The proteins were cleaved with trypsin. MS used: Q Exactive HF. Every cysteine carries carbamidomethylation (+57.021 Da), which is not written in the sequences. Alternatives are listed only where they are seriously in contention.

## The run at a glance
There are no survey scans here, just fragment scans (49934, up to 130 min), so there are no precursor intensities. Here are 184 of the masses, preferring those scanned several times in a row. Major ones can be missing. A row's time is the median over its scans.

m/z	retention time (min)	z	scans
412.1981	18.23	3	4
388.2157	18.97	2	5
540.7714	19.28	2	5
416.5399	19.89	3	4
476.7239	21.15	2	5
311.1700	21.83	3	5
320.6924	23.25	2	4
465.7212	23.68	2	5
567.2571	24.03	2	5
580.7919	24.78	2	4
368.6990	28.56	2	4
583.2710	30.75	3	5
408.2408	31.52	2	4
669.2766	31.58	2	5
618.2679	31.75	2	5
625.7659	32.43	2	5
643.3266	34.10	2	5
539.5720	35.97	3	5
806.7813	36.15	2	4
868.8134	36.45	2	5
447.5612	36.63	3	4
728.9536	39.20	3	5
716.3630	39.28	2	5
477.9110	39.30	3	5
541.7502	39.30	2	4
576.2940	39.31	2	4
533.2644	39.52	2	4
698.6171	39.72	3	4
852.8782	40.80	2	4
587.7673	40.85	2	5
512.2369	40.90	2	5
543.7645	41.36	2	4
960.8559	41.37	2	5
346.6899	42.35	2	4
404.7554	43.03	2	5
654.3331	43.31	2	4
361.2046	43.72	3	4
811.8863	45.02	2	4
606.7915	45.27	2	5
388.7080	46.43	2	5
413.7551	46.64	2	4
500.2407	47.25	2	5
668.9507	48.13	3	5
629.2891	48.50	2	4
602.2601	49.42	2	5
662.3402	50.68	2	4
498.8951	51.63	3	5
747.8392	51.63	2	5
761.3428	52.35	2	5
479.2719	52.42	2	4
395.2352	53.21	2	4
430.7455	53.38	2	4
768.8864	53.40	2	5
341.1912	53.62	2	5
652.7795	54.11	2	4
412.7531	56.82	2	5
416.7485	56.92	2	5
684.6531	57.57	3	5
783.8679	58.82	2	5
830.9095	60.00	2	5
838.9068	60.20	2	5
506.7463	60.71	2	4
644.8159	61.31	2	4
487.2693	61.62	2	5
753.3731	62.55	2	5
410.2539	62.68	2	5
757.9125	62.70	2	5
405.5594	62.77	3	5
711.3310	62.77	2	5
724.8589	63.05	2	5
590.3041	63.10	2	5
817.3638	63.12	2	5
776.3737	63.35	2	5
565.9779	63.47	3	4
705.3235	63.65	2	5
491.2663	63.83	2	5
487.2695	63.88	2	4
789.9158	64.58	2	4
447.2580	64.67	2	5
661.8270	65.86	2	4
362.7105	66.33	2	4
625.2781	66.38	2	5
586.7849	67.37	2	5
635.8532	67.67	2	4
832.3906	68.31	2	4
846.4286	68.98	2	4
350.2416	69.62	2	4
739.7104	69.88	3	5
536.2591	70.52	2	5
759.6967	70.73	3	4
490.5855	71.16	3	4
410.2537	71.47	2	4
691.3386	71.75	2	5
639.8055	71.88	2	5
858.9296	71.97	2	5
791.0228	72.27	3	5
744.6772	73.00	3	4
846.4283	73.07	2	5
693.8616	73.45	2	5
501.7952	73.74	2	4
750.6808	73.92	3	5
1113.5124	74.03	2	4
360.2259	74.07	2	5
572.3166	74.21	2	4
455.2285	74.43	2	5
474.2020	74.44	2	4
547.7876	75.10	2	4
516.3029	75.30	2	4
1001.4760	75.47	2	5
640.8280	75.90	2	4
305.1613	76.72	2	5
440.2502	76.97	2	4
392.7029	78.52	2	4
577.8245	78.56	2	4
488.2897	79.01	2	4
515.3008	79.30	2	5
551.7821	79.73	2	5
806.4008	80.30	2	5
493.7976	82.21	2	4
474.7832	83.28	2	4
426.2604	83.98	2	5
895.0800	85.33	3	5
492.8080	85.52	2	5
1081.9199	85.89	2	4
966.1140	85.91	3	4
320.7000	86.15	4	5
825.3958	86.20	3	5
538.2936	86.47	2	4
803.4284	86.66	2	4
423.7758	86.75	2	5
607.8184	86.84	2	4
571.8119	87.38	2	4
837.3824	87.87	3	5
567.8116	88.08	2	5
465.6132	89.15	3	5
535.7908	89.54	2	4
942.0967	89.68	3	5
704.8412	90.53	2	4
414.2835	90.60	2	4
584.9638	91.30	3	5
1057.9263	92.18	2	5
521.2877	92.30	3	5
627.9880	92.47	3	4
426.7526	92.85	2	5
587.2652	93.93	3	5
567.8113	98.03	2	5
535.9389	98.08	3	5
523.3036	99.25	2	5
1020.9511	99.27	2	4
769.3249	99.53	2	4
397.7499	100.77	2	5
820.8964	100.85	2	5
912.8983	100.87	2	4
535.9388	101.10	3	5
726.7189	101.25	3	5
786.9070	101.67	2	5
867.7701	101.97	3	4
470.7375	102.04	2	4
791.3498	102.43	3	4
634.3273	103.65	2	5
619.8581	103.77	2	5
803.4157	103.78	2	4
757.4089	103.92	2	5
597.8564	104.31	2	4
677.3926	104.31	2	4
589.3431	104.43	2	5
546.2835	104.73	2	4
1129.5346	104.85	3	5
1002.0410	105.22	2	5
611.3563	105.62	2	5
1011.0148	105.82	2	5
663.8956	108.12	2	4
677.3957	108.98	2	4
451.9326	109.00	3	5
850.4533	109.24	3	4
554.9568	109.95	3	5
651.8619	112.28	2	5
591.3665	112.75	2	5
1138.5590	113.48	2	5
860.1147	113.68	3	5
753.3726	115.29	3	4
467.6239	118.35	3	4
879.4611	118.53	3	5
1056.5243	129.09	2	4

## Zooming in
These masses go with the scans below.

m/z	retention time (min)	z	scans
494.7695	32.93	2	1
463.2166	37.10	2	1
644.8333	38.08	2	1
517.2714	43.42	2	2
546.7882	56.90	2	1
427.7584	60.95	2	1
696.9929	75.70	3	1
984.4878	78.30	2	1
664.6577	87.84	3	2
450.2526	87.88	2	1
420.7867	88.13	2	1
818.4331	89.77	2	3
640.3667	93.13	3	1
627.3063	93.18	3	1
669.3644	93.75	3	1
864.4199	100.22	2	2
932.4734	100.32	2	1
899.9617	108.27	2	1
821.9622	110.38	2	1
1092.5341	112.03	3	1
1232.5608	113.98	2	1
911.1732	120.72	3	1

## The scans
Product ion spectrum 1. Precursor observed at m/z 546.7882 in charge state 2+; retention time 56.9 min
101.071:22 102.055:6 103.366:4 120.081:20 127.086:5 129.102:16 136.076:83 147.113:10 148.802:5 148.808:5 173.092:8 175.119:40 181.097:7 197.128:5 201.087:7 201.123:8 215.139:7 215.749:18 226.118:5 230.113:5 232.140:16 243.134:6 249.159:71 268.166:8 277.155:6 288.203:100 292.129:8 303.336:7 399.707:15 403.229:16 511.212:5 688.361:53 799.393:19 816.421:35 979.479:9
Peptide candidates:
- LYQGEVDIR	good, 95%
What each peak is: 288.203 -> y2+, 136.076 -> imm(Y), 249.159 -> a2+, 688.361 -> y6+, 175.119 -> y1+, 816.421 -> y7+, 101.071 -> imm(Q), 799.393 -> y7-NH3+, 403.229 -> y3+, 399.707 -> y7-H2O++, 979.479 -> y8+, 292.129 -> YQ internal, 102.055 -> imm(E), 277.155 -> b2+

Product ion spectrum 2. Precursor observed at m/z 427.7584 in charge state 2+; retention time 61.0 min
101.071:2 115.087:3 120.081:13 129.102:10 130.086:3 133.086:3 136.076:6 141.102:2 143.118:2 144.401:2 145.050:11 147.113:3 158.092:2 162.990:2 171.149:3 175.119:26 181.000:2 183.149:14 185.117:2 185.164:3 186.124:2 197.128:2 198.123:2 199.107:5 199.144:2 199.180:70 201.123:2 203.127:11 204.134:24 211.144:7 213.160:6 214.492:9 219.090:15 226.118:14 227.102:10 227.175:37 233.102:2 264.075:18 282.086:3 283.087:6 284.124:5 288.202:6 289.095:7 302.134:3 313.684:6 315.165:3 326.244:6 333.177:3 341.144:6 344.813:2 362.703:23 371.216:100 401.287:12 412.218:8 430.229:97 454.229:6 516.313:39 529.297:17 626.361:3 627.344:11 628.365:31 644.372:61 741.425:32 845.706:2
Peptide candidates:
- LPQDIIR	good, 85%
- LPQDILR	speculative, 15%
What each peak is under the best match: 371.216 -> y6++, 644.372 -> y5+, 516.313 -> y4+, 741.425 -> y6+, 175.119 -> y1+, 362.703 -> y6-NH3++, 226.118 -> PQ internal, 183.149 -> a2+, 401.287 -> y3+, 627.344 -> y5-NH3+, 211.144 -> b2+, 288.202 -> y2+, 454.229 -> b4+, 313.684 -> y5-H2O++, 341.144 -> PQD internal, 626.361 -> y5-H2O+, 158.092 -> y1-NH3+, 198.123 -> PQ-CO internal, 101.071 -> imm(Q)
Further peaks fit a co-eluting peptide: LLVVPEGK (2+, m/z 427.77): 147.113 -> y1+, 204.134 -> y2+, 227.175 -> b2+, 326.244 -> b3+, 333.177 -> y3+, 430.229 -> y4+, 529.297 -> y5+, 628.365 -> y6+

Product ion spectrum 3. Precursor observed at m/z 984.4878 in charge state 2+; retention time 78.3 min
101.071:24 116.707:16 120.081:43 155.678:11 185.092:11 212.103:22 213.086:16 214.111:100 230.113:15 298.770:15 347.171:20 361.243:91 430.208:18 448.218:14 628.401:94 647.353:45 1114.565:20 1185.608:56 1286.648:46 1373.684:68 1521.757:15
Peptide candidates:
- FAQTFSTAEDNQPAVTIK	good, 90%
What each peak is: 628.401 -> y6+, 361.243 -> y3+, 1373.684 -> y13+, 1185.608 -> y11+, 1286.648 -> y12+, 120.081 -> imm(F), 101.071 -> imm(Q), 212.103 -> QT-H2O internal, 1114.565 -> y10+, 347.171 -> b3+, 430.208 -> b4-H2O+, 230.113 -> QT internal, 448.218 -> b4+

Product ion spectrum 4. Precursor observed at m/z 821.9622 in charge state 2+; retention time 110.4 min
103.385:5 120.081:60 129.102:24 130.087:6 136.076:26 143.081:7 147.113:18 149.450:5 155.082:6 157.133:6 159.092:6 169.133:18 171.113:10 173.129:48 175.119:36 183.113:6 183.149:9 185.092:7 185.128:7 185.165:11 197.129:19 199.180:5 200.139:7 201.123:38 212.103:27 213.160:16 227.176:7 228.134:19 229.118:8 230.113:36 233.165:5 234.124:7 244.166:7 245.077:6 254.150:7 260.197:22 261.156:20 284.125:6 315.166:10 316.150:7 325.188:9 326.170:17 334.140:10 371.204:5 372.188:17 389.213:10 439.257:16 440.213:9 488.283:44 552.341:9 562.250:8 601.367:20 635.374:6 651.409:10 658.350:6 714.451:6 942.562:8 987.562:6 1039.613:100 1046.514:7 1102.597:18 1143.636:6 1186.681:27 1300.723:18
Peptide candidates:
- AASLNFPDLLIVQNK	firm, 99%
What each peak is: 1039.613 -> y9+, 120.081 -> imm(F), 173.129 -> SL-CO internal, 488.283 -> y4+, 201.123 -> SL internal, 230.113 -> b3+, 1186.681 -> y10+, 212.103 -> b3-H2O+, 129.102 -> y1-H2O+, 261.156 -> y2+, 601.367 -> y5+, 228.134 -> LN internal, 1300.723 -> y11+, 147.113 -> y1+, 372.188 -> y3-NH3+, 326.170 -> PDL internal, 439.257 -> PDLL internal, 213.160 -> IV internal, 185.165 -> IV-CO internal, 389.213 -> y3+, 315.166 -> SLN internal, 651.409 -> PDLLIV internal, 440.213 -> b5-NH3+, 325.188 -> b4-H2O+, 552.341 -> PDLLI internal, 229.118 -> DL internal, 942.562 -> y8+, 227.176 -> LL internal, 143.081 -> b2+, 200.139 -> LN-CO internal, 714.451 -> y6+, 183.113 -> SL-H2O internal, 130.087 -> y1-NH3+, 199.180 -> LL-CO internal, 371.204 -> y3-H2O+

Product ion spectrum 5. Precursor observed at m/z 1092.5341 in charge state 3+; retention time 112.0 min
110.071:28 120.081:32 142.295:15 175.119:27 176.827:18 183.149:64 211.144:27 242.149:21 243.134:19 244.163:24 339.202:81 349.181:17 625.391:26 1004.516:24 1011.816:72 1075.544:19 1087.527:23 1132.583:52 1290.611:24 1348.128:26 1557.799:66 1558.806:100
Peptide candidates:
- AGIPLQDM(+15.99)EFWQFHPTGVAGAGVLLTEGCR via the M+2 peak	tentative, 45%
- AGIPLQDMEFW(+15.99)QFHPTGVAGAGVLLTEGCR via the M+2 peak	speculative, 10%
What each peak is under the best match: 1558.806 -> y16+ iso1, 339.202 -> b4+, 1557.799 -> y16+, 183.149 -> IP-CO internal, 1132.583 -> y11+, 120.081 -> imm(F), 110.071 -> imm(H), 175.119 -> y1+, 211.144 -> IP internal, 1004.516 -> y9+, 242.149 -> b3+, 1075.544 -> y10+

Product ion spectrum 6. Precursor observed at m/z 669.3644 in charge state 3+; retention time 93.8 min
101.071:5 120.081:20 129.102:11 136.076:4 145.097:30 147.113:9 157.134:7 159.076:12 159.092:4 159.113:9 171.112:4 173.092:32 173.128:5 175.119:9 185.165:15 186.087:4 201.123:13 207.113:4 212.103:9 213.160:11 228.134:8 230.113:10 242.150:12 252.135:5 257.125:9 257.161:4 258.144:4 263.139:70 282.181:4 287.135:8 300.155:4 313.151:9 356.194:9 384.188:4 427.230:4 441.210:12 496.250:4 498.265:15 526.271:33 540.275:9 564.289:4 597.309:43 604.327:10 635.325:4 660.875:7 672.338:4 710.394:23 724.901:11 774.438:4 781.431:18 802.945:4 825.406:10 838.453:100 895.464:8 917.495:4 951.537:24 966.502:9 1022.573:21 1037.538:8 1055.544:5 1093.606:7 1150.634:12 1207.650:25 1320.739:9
Peptide candidates:
- TATGAGVGALGGAAIGAIAGGHAGK	firm, 98%
What each peak is: 838.453 -> y10+, 597.309 -> y7+, 526.271 -> y6+, 173.092 -> b2+, 145.097 -> a2+, 1207.650 -> y15+, 951.537 -> y11+, 710.394 -> y8+, 1022.573 -> y12+, 781.431 -> y9+, 159.076 -> TG internal, 1150.634 -> y14+, 242.150 -> GAL internal, 441.210 -> b6-H2O+, 724.901 -> y18++, 129.102 -> y1-H2O+, 604.327 -> y15++, 230.113 -> ATG internal, 257.125 -> GGAA internal, 313.151 -> b4-H2O+, 212.103 -> ATG-H2O internal, 1320.739 -> y16+, 540.275 -> b7-H2O+, 147.113 -> y1+, 966.502 -> b13-H2O+, 895.464 -> b12-H2O+, 228.134 -> AGV internal, 287.135 -> TGAG internal, 1037.538 -> b14-H2O+, 1093.606 -> y13+, 660.875 -> y16++, 1055.544 -> b14+, 186.087 -> GAG internal, 384.188 -> b5-H2O+, 171.112 -> LG internal, 257.161 -> y3-H2O+, 802.945 -> y20++, 258.144 -> y3-NH3+, 774.438 -> y19++, 917.495 -> y23++

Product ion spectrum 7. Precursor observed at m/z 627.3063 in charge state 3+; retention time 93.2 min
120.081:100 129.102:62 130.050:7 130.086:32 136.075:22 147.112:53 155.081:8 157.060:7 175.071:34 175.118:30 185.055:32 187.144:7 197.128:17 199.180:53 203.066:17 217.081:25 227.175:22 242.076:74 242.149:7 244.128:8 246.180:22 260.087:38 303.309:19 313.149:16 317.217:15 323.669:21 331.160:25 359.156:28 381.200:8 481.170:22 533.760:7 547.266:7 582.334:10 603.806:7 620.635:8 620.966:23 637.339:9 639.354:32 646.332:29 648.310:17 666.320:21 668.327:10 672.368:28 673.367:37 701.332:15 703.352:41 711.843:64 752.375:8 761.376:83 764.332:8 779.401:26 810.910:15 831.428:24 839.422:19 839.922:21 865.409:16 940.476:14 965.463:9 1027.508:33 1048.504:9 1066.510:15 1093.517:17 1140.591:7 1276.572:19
Peptide candidates:
- DSGVVSELFDERNDAVK	firm, 99%
What each peak is: 120.081 -> imm(F), 761.376 -> y13++, 242.076 -> b3-H2O+, 711.843 -> y12++, 129.102 -> y1-H2O+, 147.112 -> y1+, 260.087 -> b3+, 175.071 -> a2+, 185.055 -> b2-H2O+, 130.086 -> y1-NH3+, 359.156 -> b4+, 217.081 -> SE internal, 331.160 -> a4+, 831.428 -> y7+, 246.180 -> y2+, 839.922 -> y15++ iso1, 839.422 -> y15++, 203.066 -> b2+, 1093.517 -> y9+, 317.217 -> y3+, 810.910 -> y14++, 668.327 -> y11++, 244.128 -> SGV internal, 752.375 -> y13-H2O++, 603.806 -> y10++, 547.266 -> y9++
Further peaks fit a co-eluting peptide: HGLEQTIADTLGPGGIM(+15.99)R (3+, m/z 627.99): 175.118 -> y1+, 646.332 -> y6+, 666.320 -> b6+, 703.352 -> y7+, 779.401 -> b7+, 965.463 -> b9+, 1066.510 -> b10+

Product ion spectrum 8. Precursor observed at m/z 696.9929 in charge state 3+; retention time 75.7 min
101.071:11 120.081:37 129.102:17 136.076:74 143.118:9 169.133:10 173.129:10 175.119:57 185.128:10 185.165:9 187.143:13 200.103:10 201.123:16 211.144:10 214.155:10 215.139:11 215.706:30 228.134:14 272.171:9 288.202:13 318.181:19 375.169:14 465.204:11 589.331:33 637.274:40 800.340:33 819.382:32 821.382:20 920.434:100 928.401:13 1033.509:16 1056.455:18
Peptide candidates:
- M(+15.99)RGEFYQQLTN(+0.98)DLETAR	good, 95%
What each peak is: 920.434 -> y8+, 136.076 -> imm(Y), 175.119 -> y1+, 637.274 -> b5+, 120.081 -> imm(F), 589.331 -> y5+, 800.340 -> b6+, 819.382 -> y7+, 1056.455 -> b8+, 1033.509 -> y9+, 187.143 -> LT-CO internal, 928.401 -> b7+, 215.139 -> LT internal, 101.071 -> imm(Q)

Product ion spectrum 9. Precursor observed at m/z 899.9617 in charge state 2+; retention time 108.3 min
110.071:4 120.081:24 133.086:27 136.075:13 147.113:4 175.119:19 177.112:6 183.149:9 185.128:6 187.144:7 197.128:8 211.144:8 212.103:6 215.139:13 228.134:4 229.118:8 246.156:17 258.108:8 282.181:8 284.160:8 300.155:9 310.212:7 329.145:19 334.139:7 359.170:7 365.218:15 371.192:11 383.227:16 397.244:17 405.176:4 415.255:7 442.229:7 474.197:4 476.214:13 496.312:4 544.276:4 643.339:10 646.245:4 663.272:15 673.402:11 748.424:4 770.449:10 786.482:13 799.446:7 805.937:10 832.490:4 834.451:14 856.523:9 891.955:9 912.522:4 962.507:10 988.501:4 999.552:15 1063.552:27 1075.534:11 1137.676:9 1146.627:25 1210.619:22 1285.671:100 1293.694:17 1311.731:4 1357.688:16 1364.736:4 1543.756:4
Peptide candidates:
- AAIDAFFTQTNLM(+15.99)ALR	firm, 99%
What each peak is: 1063.552 -> y9+, 1146.627 -> y10-CH4SO+, 120.081 -> imm(F), 1210.619 -> y10+, 175.119 -> y1+, 1293.694 -> y11-CH4SO+, 1357.688 -> y11+, 999.552 -> y9-CH4SO+, 834.451 -> y7+, 476.214 -> TNLM(+15.99) internal, 371.192 -> b4+, 770.449 -> y7-CH4SO+, 962.507 -> y8+, 300.155 -> AID internal, 442.229 -> b5+, 334.139 -> DAF internal, 1364.736 -> y12-CH4SO+, 1543.756 -> y13+
Further peaks fit a co-eluting peptide: ITLSVPLSAIQSEVDAR (2+, m/z 900.00): 215.139 -> b2+, 246.156 -> y2+, 415.255 -> b4+, 988.501 -> y9+, 1075.534 -> y10+, 1285.671 -> y12+

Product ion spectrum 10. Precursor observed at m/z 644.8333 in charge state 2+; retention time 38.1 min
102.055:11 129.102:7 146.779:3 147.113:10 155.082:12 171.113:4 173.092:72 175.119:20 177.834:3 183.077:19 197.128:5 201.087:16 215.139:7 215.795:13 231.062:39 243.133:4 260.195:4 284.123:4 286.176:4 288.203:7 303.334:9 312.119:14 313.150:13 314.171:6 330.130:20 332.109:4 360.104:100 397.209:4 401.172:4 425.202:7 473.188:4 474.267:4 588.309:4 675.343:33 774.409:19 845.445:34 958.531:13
Peptide candidates:
- EAEIAVSNAQQK via the M+1 peak	firm, 99%
What each peak is: 173.092 -> a2+, 845.445 -> y8+, 675.343 -> y6+, 330.130 -> b3+, 774.409 -> y7+, 183.077 -> b2-H2O+, 201.087 -> b2+, 312.119 -> b3-H2O+, 958.531 -> y9+, 102.055 -> a1+, 147.113 -> y1+, 215.139 -> EI-CO internal, 129.102 -> y1-H2O+, 425.202 -> b4-H2O+, 314.171 -> AEI internal, 588.309 -> y5+, 243.133 -> EI internal, 474.267 -> y4+, 171.113 -> AV internal

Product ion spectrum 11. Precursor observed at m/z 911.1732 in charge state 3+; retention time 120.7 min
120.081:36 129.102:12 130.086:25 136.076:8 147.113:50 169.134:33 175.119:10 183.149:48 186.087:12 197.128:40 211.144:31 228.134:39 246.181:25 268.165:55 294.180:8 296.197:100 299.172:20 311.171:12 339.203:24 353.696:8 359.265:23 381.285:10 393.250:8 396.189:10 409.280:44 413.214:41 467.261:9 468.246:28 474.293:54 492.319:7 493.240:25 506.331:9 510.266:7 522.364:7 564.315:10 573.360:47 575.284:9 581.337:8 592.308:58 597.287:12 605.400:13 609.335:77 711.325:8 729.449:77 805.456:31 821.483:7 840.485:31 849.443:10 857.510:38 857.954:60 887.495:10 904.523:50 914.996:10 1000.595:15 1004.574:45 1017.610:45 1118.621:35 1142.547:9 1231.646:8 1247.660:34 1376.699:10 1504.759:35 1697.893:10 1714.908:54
Peptide candidates:
- LNANPVPVVIPIGAEENFQGVVDLVK	firm, 99%
What each peak is: 296.197 -> VPV internal, 729.449 -> y7+, 609.335 -> b6+, 857.954 -> y16++, 592.308 -> b6-NH3+, 268.165 -> PIG internal, 474.293 -> y4+, 1714.908 -> y16+, 904.523 -> b9+, 147.113 -> y1+, 183.149 -> IP-CO internal, 573.360 -> y5+, 1004.574 -> y9+, 1017.610 -> b10+, 409.280 -> PVVI internal, 413.214 -> b4+, 197.128 -> PV internal, 228.134 -> b2+, 857.510 -> y8+, 120.081 -> imm(F), 1118.621 -> y10+, 1504.759 -> y14+, 1247.660 -> y11+, 169.134 -> PV-CO internal, 805.456 -> b8+, 211.144 -> IP internal, 840.485 -> y8-NH3+, 468.246 -> PIGAE internal, 246.181 -> y2+, 130.086 -> y1-NH3+, 493.240 -> b5-NH3+, 339.203 -> PIGA internal, 359.265 -> y3+, 299.172 -> b3+, 605.400 -> PVPVVI internal, 186.087 -> NA internal, 311.171 -> NPV internal, 129.102 -> y1-H2O+, 597.287 -> PIGAEE internal, 1376.699 -> y12+, 887.495 -> b9-NH3+, 849.443 -> y16-NH3++, 396.189 -> b4-NH3+, 506.331 -> PVVIP internal, 393.250 -> PVPV internal, 294.180 -> PVP internal, 581.337 -> a6+, 510.266 -> b5+, 492.319 -> PVPVV internal

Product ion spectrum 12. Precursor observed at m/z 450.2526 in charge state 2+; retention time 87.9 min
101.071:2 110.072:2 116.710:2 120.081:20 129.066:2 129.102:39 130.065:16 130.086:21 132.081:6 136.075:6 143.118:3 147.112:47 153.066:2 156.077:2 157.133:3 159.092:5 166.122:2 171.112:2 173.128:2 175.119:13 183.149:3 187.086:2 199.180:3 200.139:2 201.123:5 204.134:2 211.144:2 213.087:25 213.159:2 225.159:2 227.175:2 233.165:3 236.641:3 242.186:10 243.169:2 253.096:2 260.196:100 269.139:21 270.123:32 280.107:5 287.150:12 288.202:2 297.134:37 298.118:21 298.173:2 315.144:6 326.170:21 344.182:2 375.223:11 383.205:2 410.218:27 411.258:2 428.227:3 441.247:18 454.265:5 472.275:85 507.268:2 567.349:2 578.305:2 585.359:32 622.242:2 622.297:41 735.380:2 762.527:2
Peptide candidates:
- QWLPDLK	firm, 99%
What each peak is: 260.196 -> y2+, 472.275 -> y4+, 147.112 -> y1+, 622.297 -> b5-H2O+, 129.102 -> y1-H2O+, 297.134 -> b2-H2O+, 585.359 -> y5+, 410.218 -> b3-H2O+, 213.087 -> PD internal, 298.118 -> b2-NH3+, 326.170 -> LPD internal, 130.086 -> y1-NH3+, 441.247 -> parent-H2O++, 287.150 -> a2+, 375.223 -> y3+, 242.186 -> y2-H2O+, 315.144 -> b2+, 454.265 -> y4-H2O+, 159.092 -> imm(W), 236.641 -> y4++, 183.149 -> LP-CO internal, 428.227 -> b3+, 567.349 -> y5-H2O+, 101.071 -> a1+, 507.268 -> b4-H2O+, 211.144 -> LP internal, 735.380 -> b6-H2O+, 243.169 -> y2-NH3+

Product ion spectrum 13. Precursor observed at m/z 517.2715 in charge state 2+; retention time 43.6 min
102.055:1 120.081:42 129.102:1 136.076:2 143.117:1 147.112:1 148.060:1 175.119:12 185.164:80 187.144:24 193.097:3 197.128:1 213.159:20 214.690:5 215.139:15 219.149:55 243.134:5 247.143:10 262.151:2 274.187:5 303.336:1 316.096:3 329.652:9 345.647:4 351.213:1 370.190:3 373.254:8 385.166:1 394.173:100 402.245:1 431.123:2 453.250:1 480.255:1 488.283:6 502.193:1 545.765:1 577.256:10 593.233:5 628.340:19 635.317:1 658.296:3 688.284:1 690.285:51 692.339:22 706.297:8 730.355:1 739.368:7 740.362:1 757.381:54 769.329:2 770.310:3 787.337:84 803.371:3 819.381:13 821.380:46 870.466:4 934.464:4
Peptide candidates:
- VIEGM(+15.99)DVVR	good, 85%
- VLEGM(+15.99)DVVR	speculative, 15%
What each peak is under the best match: 185.164 -> a2+, 757.381 -> y7-CH4SO+, 821.380 -> y7+, 692.339 -> y6+, 213.159 -> b2+, 628.340 -> y6-CH4SO+, 175.119 -> y1+, 373.254 -> y3+, 488.283 -> y4+, 274.187 -> y2+, 870.466 -> y8-CH4SO+, 934.464 -> y8+, 803.371 -> y7-H2O+, 635.317 -> y5+, 102.055 -> imm(E)

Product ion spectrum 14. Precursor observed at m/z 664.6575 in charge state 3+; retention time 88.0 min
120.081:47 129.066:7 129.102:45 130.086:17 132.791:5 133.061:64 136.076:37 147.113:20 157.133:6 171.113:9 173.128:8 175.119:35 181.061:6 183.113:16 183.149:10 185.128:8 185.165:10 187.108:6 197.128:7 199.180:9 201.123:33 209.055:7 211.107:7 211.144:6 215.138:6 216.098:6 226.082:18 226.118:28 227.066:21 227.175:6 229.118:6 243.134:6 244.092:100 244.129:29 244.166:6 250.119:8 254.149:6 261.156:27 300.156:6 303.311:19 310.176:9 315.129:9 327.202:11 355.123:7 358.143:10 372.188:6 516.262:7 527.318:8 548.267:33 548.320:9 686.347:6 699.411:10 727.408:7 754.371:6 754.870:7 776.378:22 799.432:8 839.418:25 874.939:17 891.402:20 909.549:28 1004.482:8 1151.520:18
Peptide candidates:
- DQAGIDKIM(+15.99)IDLDGTENK	firm, 99%
What each peak is: 244.092 -> b2+, 129.102 -> y1-H2O+, 548.267 -> y5+, 201.123 -> ID-CO internal, 244.129 -> y2-NH3+, 261.156 -> y2+, 839.418 -> y15++, 776.378 -> y7+, 227.066 -> b2-NH3+, 147.113 -> y1+, 891.402 -> y8+, 1151.520 -> y10+, 226.082 -> b2-H2O+, 130.086 -> y1-NH3+, 874.939 -> y16++, 315.129 -> b3+, 171.113 -> GI internal, 1004.482 -> y9+, 129.066 -> AG internal, 355.123 -> b4-NH3+, 754.870 -> y13++ iso1, 754.371 -> y13++, 216.098 -> a2+, 229.118 -> ID internal, 372.188 -> y3-H2O+

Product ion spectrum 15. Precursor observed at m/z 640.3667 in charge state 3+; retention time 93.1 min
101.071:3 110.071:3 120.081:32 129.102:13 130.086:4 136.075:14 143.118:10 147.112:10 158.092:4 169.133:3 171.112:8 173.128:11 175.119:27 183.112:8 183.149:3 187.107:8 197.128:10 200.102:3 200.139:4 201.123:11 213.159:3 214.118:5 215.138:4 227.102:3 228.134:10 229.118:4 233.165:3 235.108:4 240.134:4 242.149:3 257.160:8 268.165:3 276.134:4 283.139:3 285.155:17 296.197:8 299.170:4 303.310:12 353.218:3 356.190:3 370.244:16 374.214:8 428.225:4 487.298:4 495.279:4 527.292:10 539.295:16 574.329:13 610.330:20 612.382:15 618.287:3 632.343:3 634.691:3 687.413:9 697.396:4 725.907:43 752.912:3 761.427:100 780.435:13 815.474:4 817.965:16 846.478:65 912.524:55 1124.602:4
Peptide candidates:
- AGVGIAGIRPDPQLSLGAAR	firm, 99%
What each peak is: 761.427 -> y15++, 846.478 -> y17++, 912.524 -> y9+, 725.907 -> y14++, 175.119 -> y1+, 285.155 -> b4+, 817.965 -> y16++, 574.329 -> y6+, 173.128 -> LS-CO internal, 201.123 -> LS internal, 228.134 -> b3+, 143.118 -> GI-CO internal, 687.413 -> y7+, 171.112 -> GI internal, 183.112 -> LS-H2O internal, 374.214 -> y4+, 257.160 -> a4+, 214.118 -> GVG internal, 158.092 -> y1-NH3+, 1124.602 -> y11+, 200.139 -> a3+, 697.396 -> y13++, 815.474 -> y8+, 495.279 -> b11-H2O++, 487.298 -> y5+, 299.170 -> GIAG internal, 752.912 -> y15-NH3++, 101.071 -> a2+, 242.149 -> QL internal, 634.691 -> parent-NH3+++, 200.102 -> GAA internal, 632.343 -> y12-NH3++

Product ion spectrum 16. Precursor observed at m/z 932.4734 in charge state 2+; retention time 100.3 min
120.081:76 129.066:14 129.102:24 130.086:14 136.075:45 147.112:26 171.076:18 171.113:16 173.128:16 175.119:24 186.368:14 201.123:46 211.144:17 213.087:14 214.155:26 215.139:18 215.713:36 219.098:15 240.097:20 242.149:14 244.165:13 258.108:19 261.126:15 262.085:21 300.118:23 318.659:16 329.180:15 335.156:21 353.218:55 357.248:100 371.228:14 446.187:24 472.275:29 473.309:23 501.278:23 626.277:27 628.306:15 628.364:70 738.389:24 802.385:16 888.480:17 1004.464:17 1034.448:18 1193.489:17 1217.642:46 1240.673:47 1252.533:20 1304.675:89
Peptide candidates:
- STEQLSSLEM(+15.99)IGVDPLK via the M+1 peak	firm, 99%
What each peak is: 357.248 -> y3+, 1304.675 -> y12+, 628.364 -> y6+, 1240.673 -> y12-CH4SO+, 1217.642 -> y11+, 472.275 -> y4+, 147.112 -> y1+, 446.187 -> b4+, 129.102 -> y1-H2O+, 300.118 -> b3-H2O+, 171.076 -> b2-H2O+, 888.480 -> y8+, 329.180 -> QLS internal, 130.086 -> y1-NH3+

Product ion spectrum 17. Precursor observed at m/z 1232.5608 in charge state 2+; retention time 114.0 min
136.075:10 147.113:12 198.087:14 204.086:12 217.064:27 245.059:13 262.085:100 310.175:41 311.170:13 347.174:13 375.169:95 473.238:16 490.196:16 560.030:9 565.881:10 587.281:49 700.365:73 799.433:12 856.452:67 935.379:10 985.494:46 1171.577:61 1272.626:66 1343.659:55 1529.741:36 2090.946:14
Peptide candidates:
- M(+15.99)NIDTDTQWATWEGVLNYYK	firm, 99%
What each peak is: 262.085 -> b2+, 375.169 -> b3+, 700.365 -> y5+, 856.452 -> y7+, 1272.626 -> y10+, 1171.577 -> y9+, 1343.659 -> y11+, 587.281 -> y4+, 985.494 -> y8+, 310.175 -> y2+, 1529.741 -> y12+, 473.238 -> y3+, 490.196 -> b4+, 2090.946 -> b18-CH4SO+, 198.087 -> b2-CH4SO+, 347.174 -> a3+, 311.170 -> b3-CH4SO+, 245.059 -> b2-NH3+, 147.113 -> y1+, 799.433 -> y6+, 136.075 -> imm(Y), 935.379 -> b8+

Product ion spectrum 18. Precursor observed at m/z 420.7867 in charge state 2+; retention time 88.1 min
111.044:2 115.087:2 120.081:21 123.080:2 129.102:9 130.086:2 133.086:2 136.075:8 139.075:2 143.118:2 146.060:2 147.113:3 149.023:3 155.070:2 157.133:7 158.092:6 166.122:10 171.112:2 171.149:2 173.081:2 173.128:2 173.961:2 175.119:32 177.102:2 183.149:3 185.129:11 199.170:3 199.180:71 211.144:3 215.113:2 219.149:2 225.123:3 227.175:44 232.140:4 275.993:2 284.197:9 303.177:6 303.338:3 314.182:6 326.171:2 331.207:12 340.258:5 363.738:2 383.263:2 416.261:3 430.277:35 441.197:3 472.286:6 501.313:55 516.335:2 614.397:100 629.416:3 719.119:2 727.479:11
Peptide candidates:
- LLLAVVGR	firm, 99%
What each peak is: 614.397 -> y6+, 199.180 -> a2+, 501.313 -> y5+, 227.175 -> b2+, 430.277 -> y4+, 175.119 -> y1+, 331.207 -> y3+, 727.479 -> y7+, 185.129 -> LA internal, 284.197 -> LAV internal, 157.133 -> LA-CO internal, 314.182 -> y3-NH3+, 158.092 -> y1-NH3+, 340.258 -> b3+, 232.140 -> y2+, 171.112 -> AV internal, 215.113 -> y2-NH3+, 143.118 -> AV-CO internal, 383.263 -> LAVV internal

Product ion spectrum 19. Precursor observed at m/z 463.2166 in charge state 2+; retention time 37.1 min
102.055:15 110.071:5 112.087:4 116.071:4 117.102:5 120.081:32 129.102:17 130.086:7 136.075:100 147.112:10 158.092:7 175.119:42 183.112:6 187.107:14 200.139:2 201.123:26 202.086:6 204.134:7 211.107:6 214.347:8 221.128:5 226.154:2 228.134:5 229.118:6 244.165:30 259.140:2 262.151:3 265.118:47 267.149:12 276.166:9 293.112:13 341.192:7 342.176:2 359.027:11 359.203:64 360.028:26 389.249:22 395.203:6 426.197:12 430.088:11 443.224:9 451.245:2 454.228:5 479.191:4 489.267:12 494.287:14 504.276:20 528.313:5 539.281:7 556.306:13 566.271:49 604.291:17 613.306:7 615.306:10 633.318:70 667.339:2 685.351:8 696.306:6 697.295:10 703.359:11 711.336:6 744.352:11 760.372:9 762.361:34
Peptide candidates:
- YEEDLTR	firm, 99%
What each peak is: 136.075 -> imm(Y), 633.318 -> y5+, 265.118 -> a2+, 175.119 -> y1+, 762.361 -> y6+, 201.123 -> DL-CO internal, 389.249 -> y3+, 504.276 -> y4+, 102.055 -> imm(E), 293.112 -> b2+, 744.352 -> y6-H2O+, 615.306 -> y5-H2O+, 276.166 -> y2+, 158.092 -> y1-NH3+, 229.118 -> DL internal, 112.087 -> imm(R-NH3), 259.140 -> y2-NH3+

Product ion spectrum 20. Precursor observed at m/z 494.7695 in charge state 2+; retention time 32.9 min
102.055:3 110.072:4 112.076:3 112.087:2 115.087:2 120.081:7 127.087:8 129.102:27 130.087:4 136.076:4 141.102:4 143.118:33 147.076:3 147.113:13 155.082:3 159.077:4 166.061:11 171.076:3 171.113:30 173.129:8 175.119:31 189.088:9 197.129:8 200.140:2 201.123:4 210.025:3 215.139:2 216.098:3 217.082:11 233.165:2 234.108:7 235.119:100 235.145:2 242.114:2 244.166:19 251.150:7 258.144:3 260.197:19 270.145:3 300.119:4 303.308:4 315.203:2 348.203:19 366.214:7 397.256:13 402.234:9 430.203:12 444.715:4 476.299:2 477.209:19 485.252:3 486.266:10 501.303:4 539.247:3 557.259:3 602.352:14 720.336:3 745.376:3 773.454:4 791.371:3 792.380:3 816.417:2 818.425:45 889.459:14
Peptide candidates:
- VASETVSAPK	firm, 99%
What each peak is: 818.425 -> y8+, 143.118 -> a2+, 171.113 -> b2+, 129.102 -> y1-H2O+, 244.166 -> y2+, 889.459 -> y9+, 602.352 -> y6+, 147.113 -> y1+, 402.234 -> y4+, 501.303 -> y5+, 130.087 -> y1-NH3+, 258.144 -> b3+, 102.055 -> imm(E), 745.376 -> b8+, 315.203 -> y3+

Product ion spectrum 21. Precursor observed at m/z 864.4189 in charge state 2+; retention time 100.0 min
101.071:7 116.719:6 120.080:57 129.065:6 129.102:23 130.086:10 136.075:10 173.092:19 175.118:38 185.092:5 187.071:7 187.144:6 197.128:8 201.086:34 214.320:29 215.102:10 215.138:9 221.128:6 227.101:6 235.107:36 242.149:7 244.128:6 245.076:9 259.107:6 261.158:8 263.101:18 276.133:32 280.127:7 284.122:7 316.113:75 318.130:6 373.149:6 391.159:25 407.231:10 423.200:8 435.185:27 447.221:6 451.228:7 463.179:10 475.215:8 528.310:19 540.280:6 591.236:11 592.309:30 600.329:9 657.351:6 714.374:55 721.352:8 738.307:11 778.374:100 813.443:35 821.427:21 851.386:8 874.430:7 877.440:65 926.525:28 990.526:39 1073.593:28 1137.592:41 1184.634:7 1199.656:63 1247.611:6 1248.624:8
Peptide candidates:
- AEDFQFLVGEGQM(+15.99)LK	firm, 99%
What each peak is: 778.374 -> y7+, 316.113 -> b3+, 877.440 -> y8+, 120.080 -> imm(F), 714.374 -> y7-CH4SO+, 1137.592 -> y10+, 990.526 -> y9+, 235.107 -> DF-CO internal, 813.443 -> y8-CH4SO+, 201.086 -> b2+, 276.133 -> FQ internal, 592.309 -> y5+, 926.525 -> y9-CH4SO+, 1073.593 -> y10-CH4SO+, 435.185 -> a4+, 391.159 -> DFQ internal, 129.102 -> y1-H2O+, 528.310 -> y5-CH4SO+, 173.092 -> a2+, 263.101 -> DF internal, 738.307 -> b6+, 591.236 -> b5+, 463.179 -> b4+, 130.086 -> y1-NH3+, 407.231 -> y3+, 245.076 -> ED internal, 721.352 -> y6+, 1248.624 -> y11-NH3+, 261.158 -> FL internal, 423.200 -> FQF internal, 851.386 -> b7+, 101.071 -> imm(Q), 187.071 -> GE internal, 657.351 -> y6-CH4SO+

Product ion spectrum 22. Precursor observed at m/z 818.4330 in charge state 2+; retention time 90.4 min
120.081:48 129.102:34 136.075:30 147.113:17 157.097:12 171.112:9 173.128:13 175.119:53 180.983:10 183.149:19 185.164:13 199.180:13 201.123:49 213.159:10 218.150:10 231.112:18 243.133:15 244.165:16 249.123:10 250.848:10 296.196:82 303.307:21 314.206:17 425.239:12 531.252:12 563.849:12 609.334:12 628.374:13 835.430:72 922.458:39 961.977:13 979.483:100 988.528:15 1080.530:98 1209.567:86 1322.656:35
Peptide candidates:
- LSILETGSPEYAVTR	firm, 99%
What each peak is: 979.483 -> y9+, 1080.530 -> y10+, 1209.567 -> y11+, 296.196 -> b3-H2O+, 835.430 -> y7+, 175.119 -> y1+, 201.123 -> b2+, 922.458 -> y8+, 1322.656 -> y12+, 136.075 -> imm(Y), 314.206 -> b3+, 243.133 -> LE internal, 173.128 -> a2+, 609.334 -> y5+, 171.112 -> AV internal

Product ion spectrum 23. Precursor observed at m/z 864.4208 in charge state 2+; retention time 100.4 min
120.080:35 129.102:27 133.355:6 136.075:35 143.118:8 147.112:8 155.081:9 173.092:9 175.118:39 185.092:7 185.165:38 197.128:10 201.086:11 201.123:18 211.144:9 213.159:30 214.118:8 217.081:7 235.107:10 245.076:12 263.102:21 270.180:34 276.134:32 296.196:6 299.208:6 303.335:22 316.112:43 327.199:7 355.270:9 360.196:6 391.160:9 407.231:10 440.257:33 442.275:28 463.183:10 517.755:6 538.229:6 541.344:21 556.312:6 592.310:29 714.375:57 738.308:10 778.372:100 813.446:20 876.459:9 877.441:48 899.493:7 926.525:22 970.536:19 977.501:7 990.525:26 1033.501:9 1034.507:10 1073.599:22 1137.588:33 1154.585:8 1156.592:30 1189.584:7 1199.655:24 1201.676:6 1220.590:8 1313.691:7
Same precursor as scan 21 and at about the same time. Shared peaks include that scan's b4+, b6+, y3+, y5+, y7+, y8+, y9+ and y10+.
Peptide candidates:
- AEDFQFLVGEGQM(+15.99)LK	firm, 99%
What each peak is: 778.372 -> y7+, 714.375 -> y7-CH4SO+, 877.441 -> y8+, 316.112 -> b3+, 120.080 -> imm(F), 270.180 -> LVG internal, 1137.588 -> y10+, 592.310 -> y5+, 129.102 -> y1-H2O+, 990.525 -> y9+, 926.525 -> y9-CH4SO+, 1073.599 -> y10-CH4SO+, 813.446 -> y8-CH4SO+, 201.086 -> b2+, 463.183 -> b4+, 407.231 -> y3+, 738.308 -> b6+, 391.160 -> DFQ internal, 173.092 -> a2+, 147.112 -> y1+, 538.229 -> DFQF internal

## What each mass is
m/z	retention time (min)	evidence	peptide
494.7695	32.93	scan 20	VASETVSAPK
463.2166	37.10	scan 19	YEEDLTR
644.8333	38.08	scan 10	EAEIAVSNAQQK via the M+1 peak
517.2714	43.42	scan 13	VIEGM(+15.99)DVVR
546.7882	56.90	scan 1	LYQGEVDIR
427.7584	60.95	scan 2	LPQDIIR
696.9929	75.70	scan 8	M(+15.99)RGEFYQQLTN(+0.98)DLETAR
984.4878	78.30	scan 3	FAQTFSTAEDNQPAVTIK
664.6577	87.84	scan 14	DQAGIDKIM(+15.99)IDLDGTENK
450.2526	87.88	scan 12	QWLPDLK
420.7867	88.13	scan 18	LLLAVVGR
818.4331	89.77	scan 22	LSILETGSPEYAVTR
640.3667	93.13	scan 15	AGVGIAGIRPDPQLSLGAAR
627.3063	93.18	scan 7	DSGVVSELFDERNDAVK
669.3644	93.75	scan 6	TATGAGVGALGGAAIGAIAGGHAGK
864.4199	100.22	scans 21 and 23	AEDFQFLVGEGQM(+15.99)LK
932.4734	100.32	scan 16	STEQLSSLEM(+15.99)IGVDPLK via the M+1 peak
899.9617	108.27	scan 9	AAIDAFFTQTNLM(+15.99)ALR
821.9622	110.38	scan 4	AASLNFPDLLIVQNK
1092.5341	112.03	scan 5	AGIPLQDM(+15.99)EFWQFHPTGVAGAGVLLTEGCR via the M+2 peak (only a guess)
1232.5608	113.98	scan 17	M(+15.99)NIDTDTQWATWEGVLNYYK
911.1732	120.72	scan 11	LNANPVPVVIPIGAEENFQGVVDLVK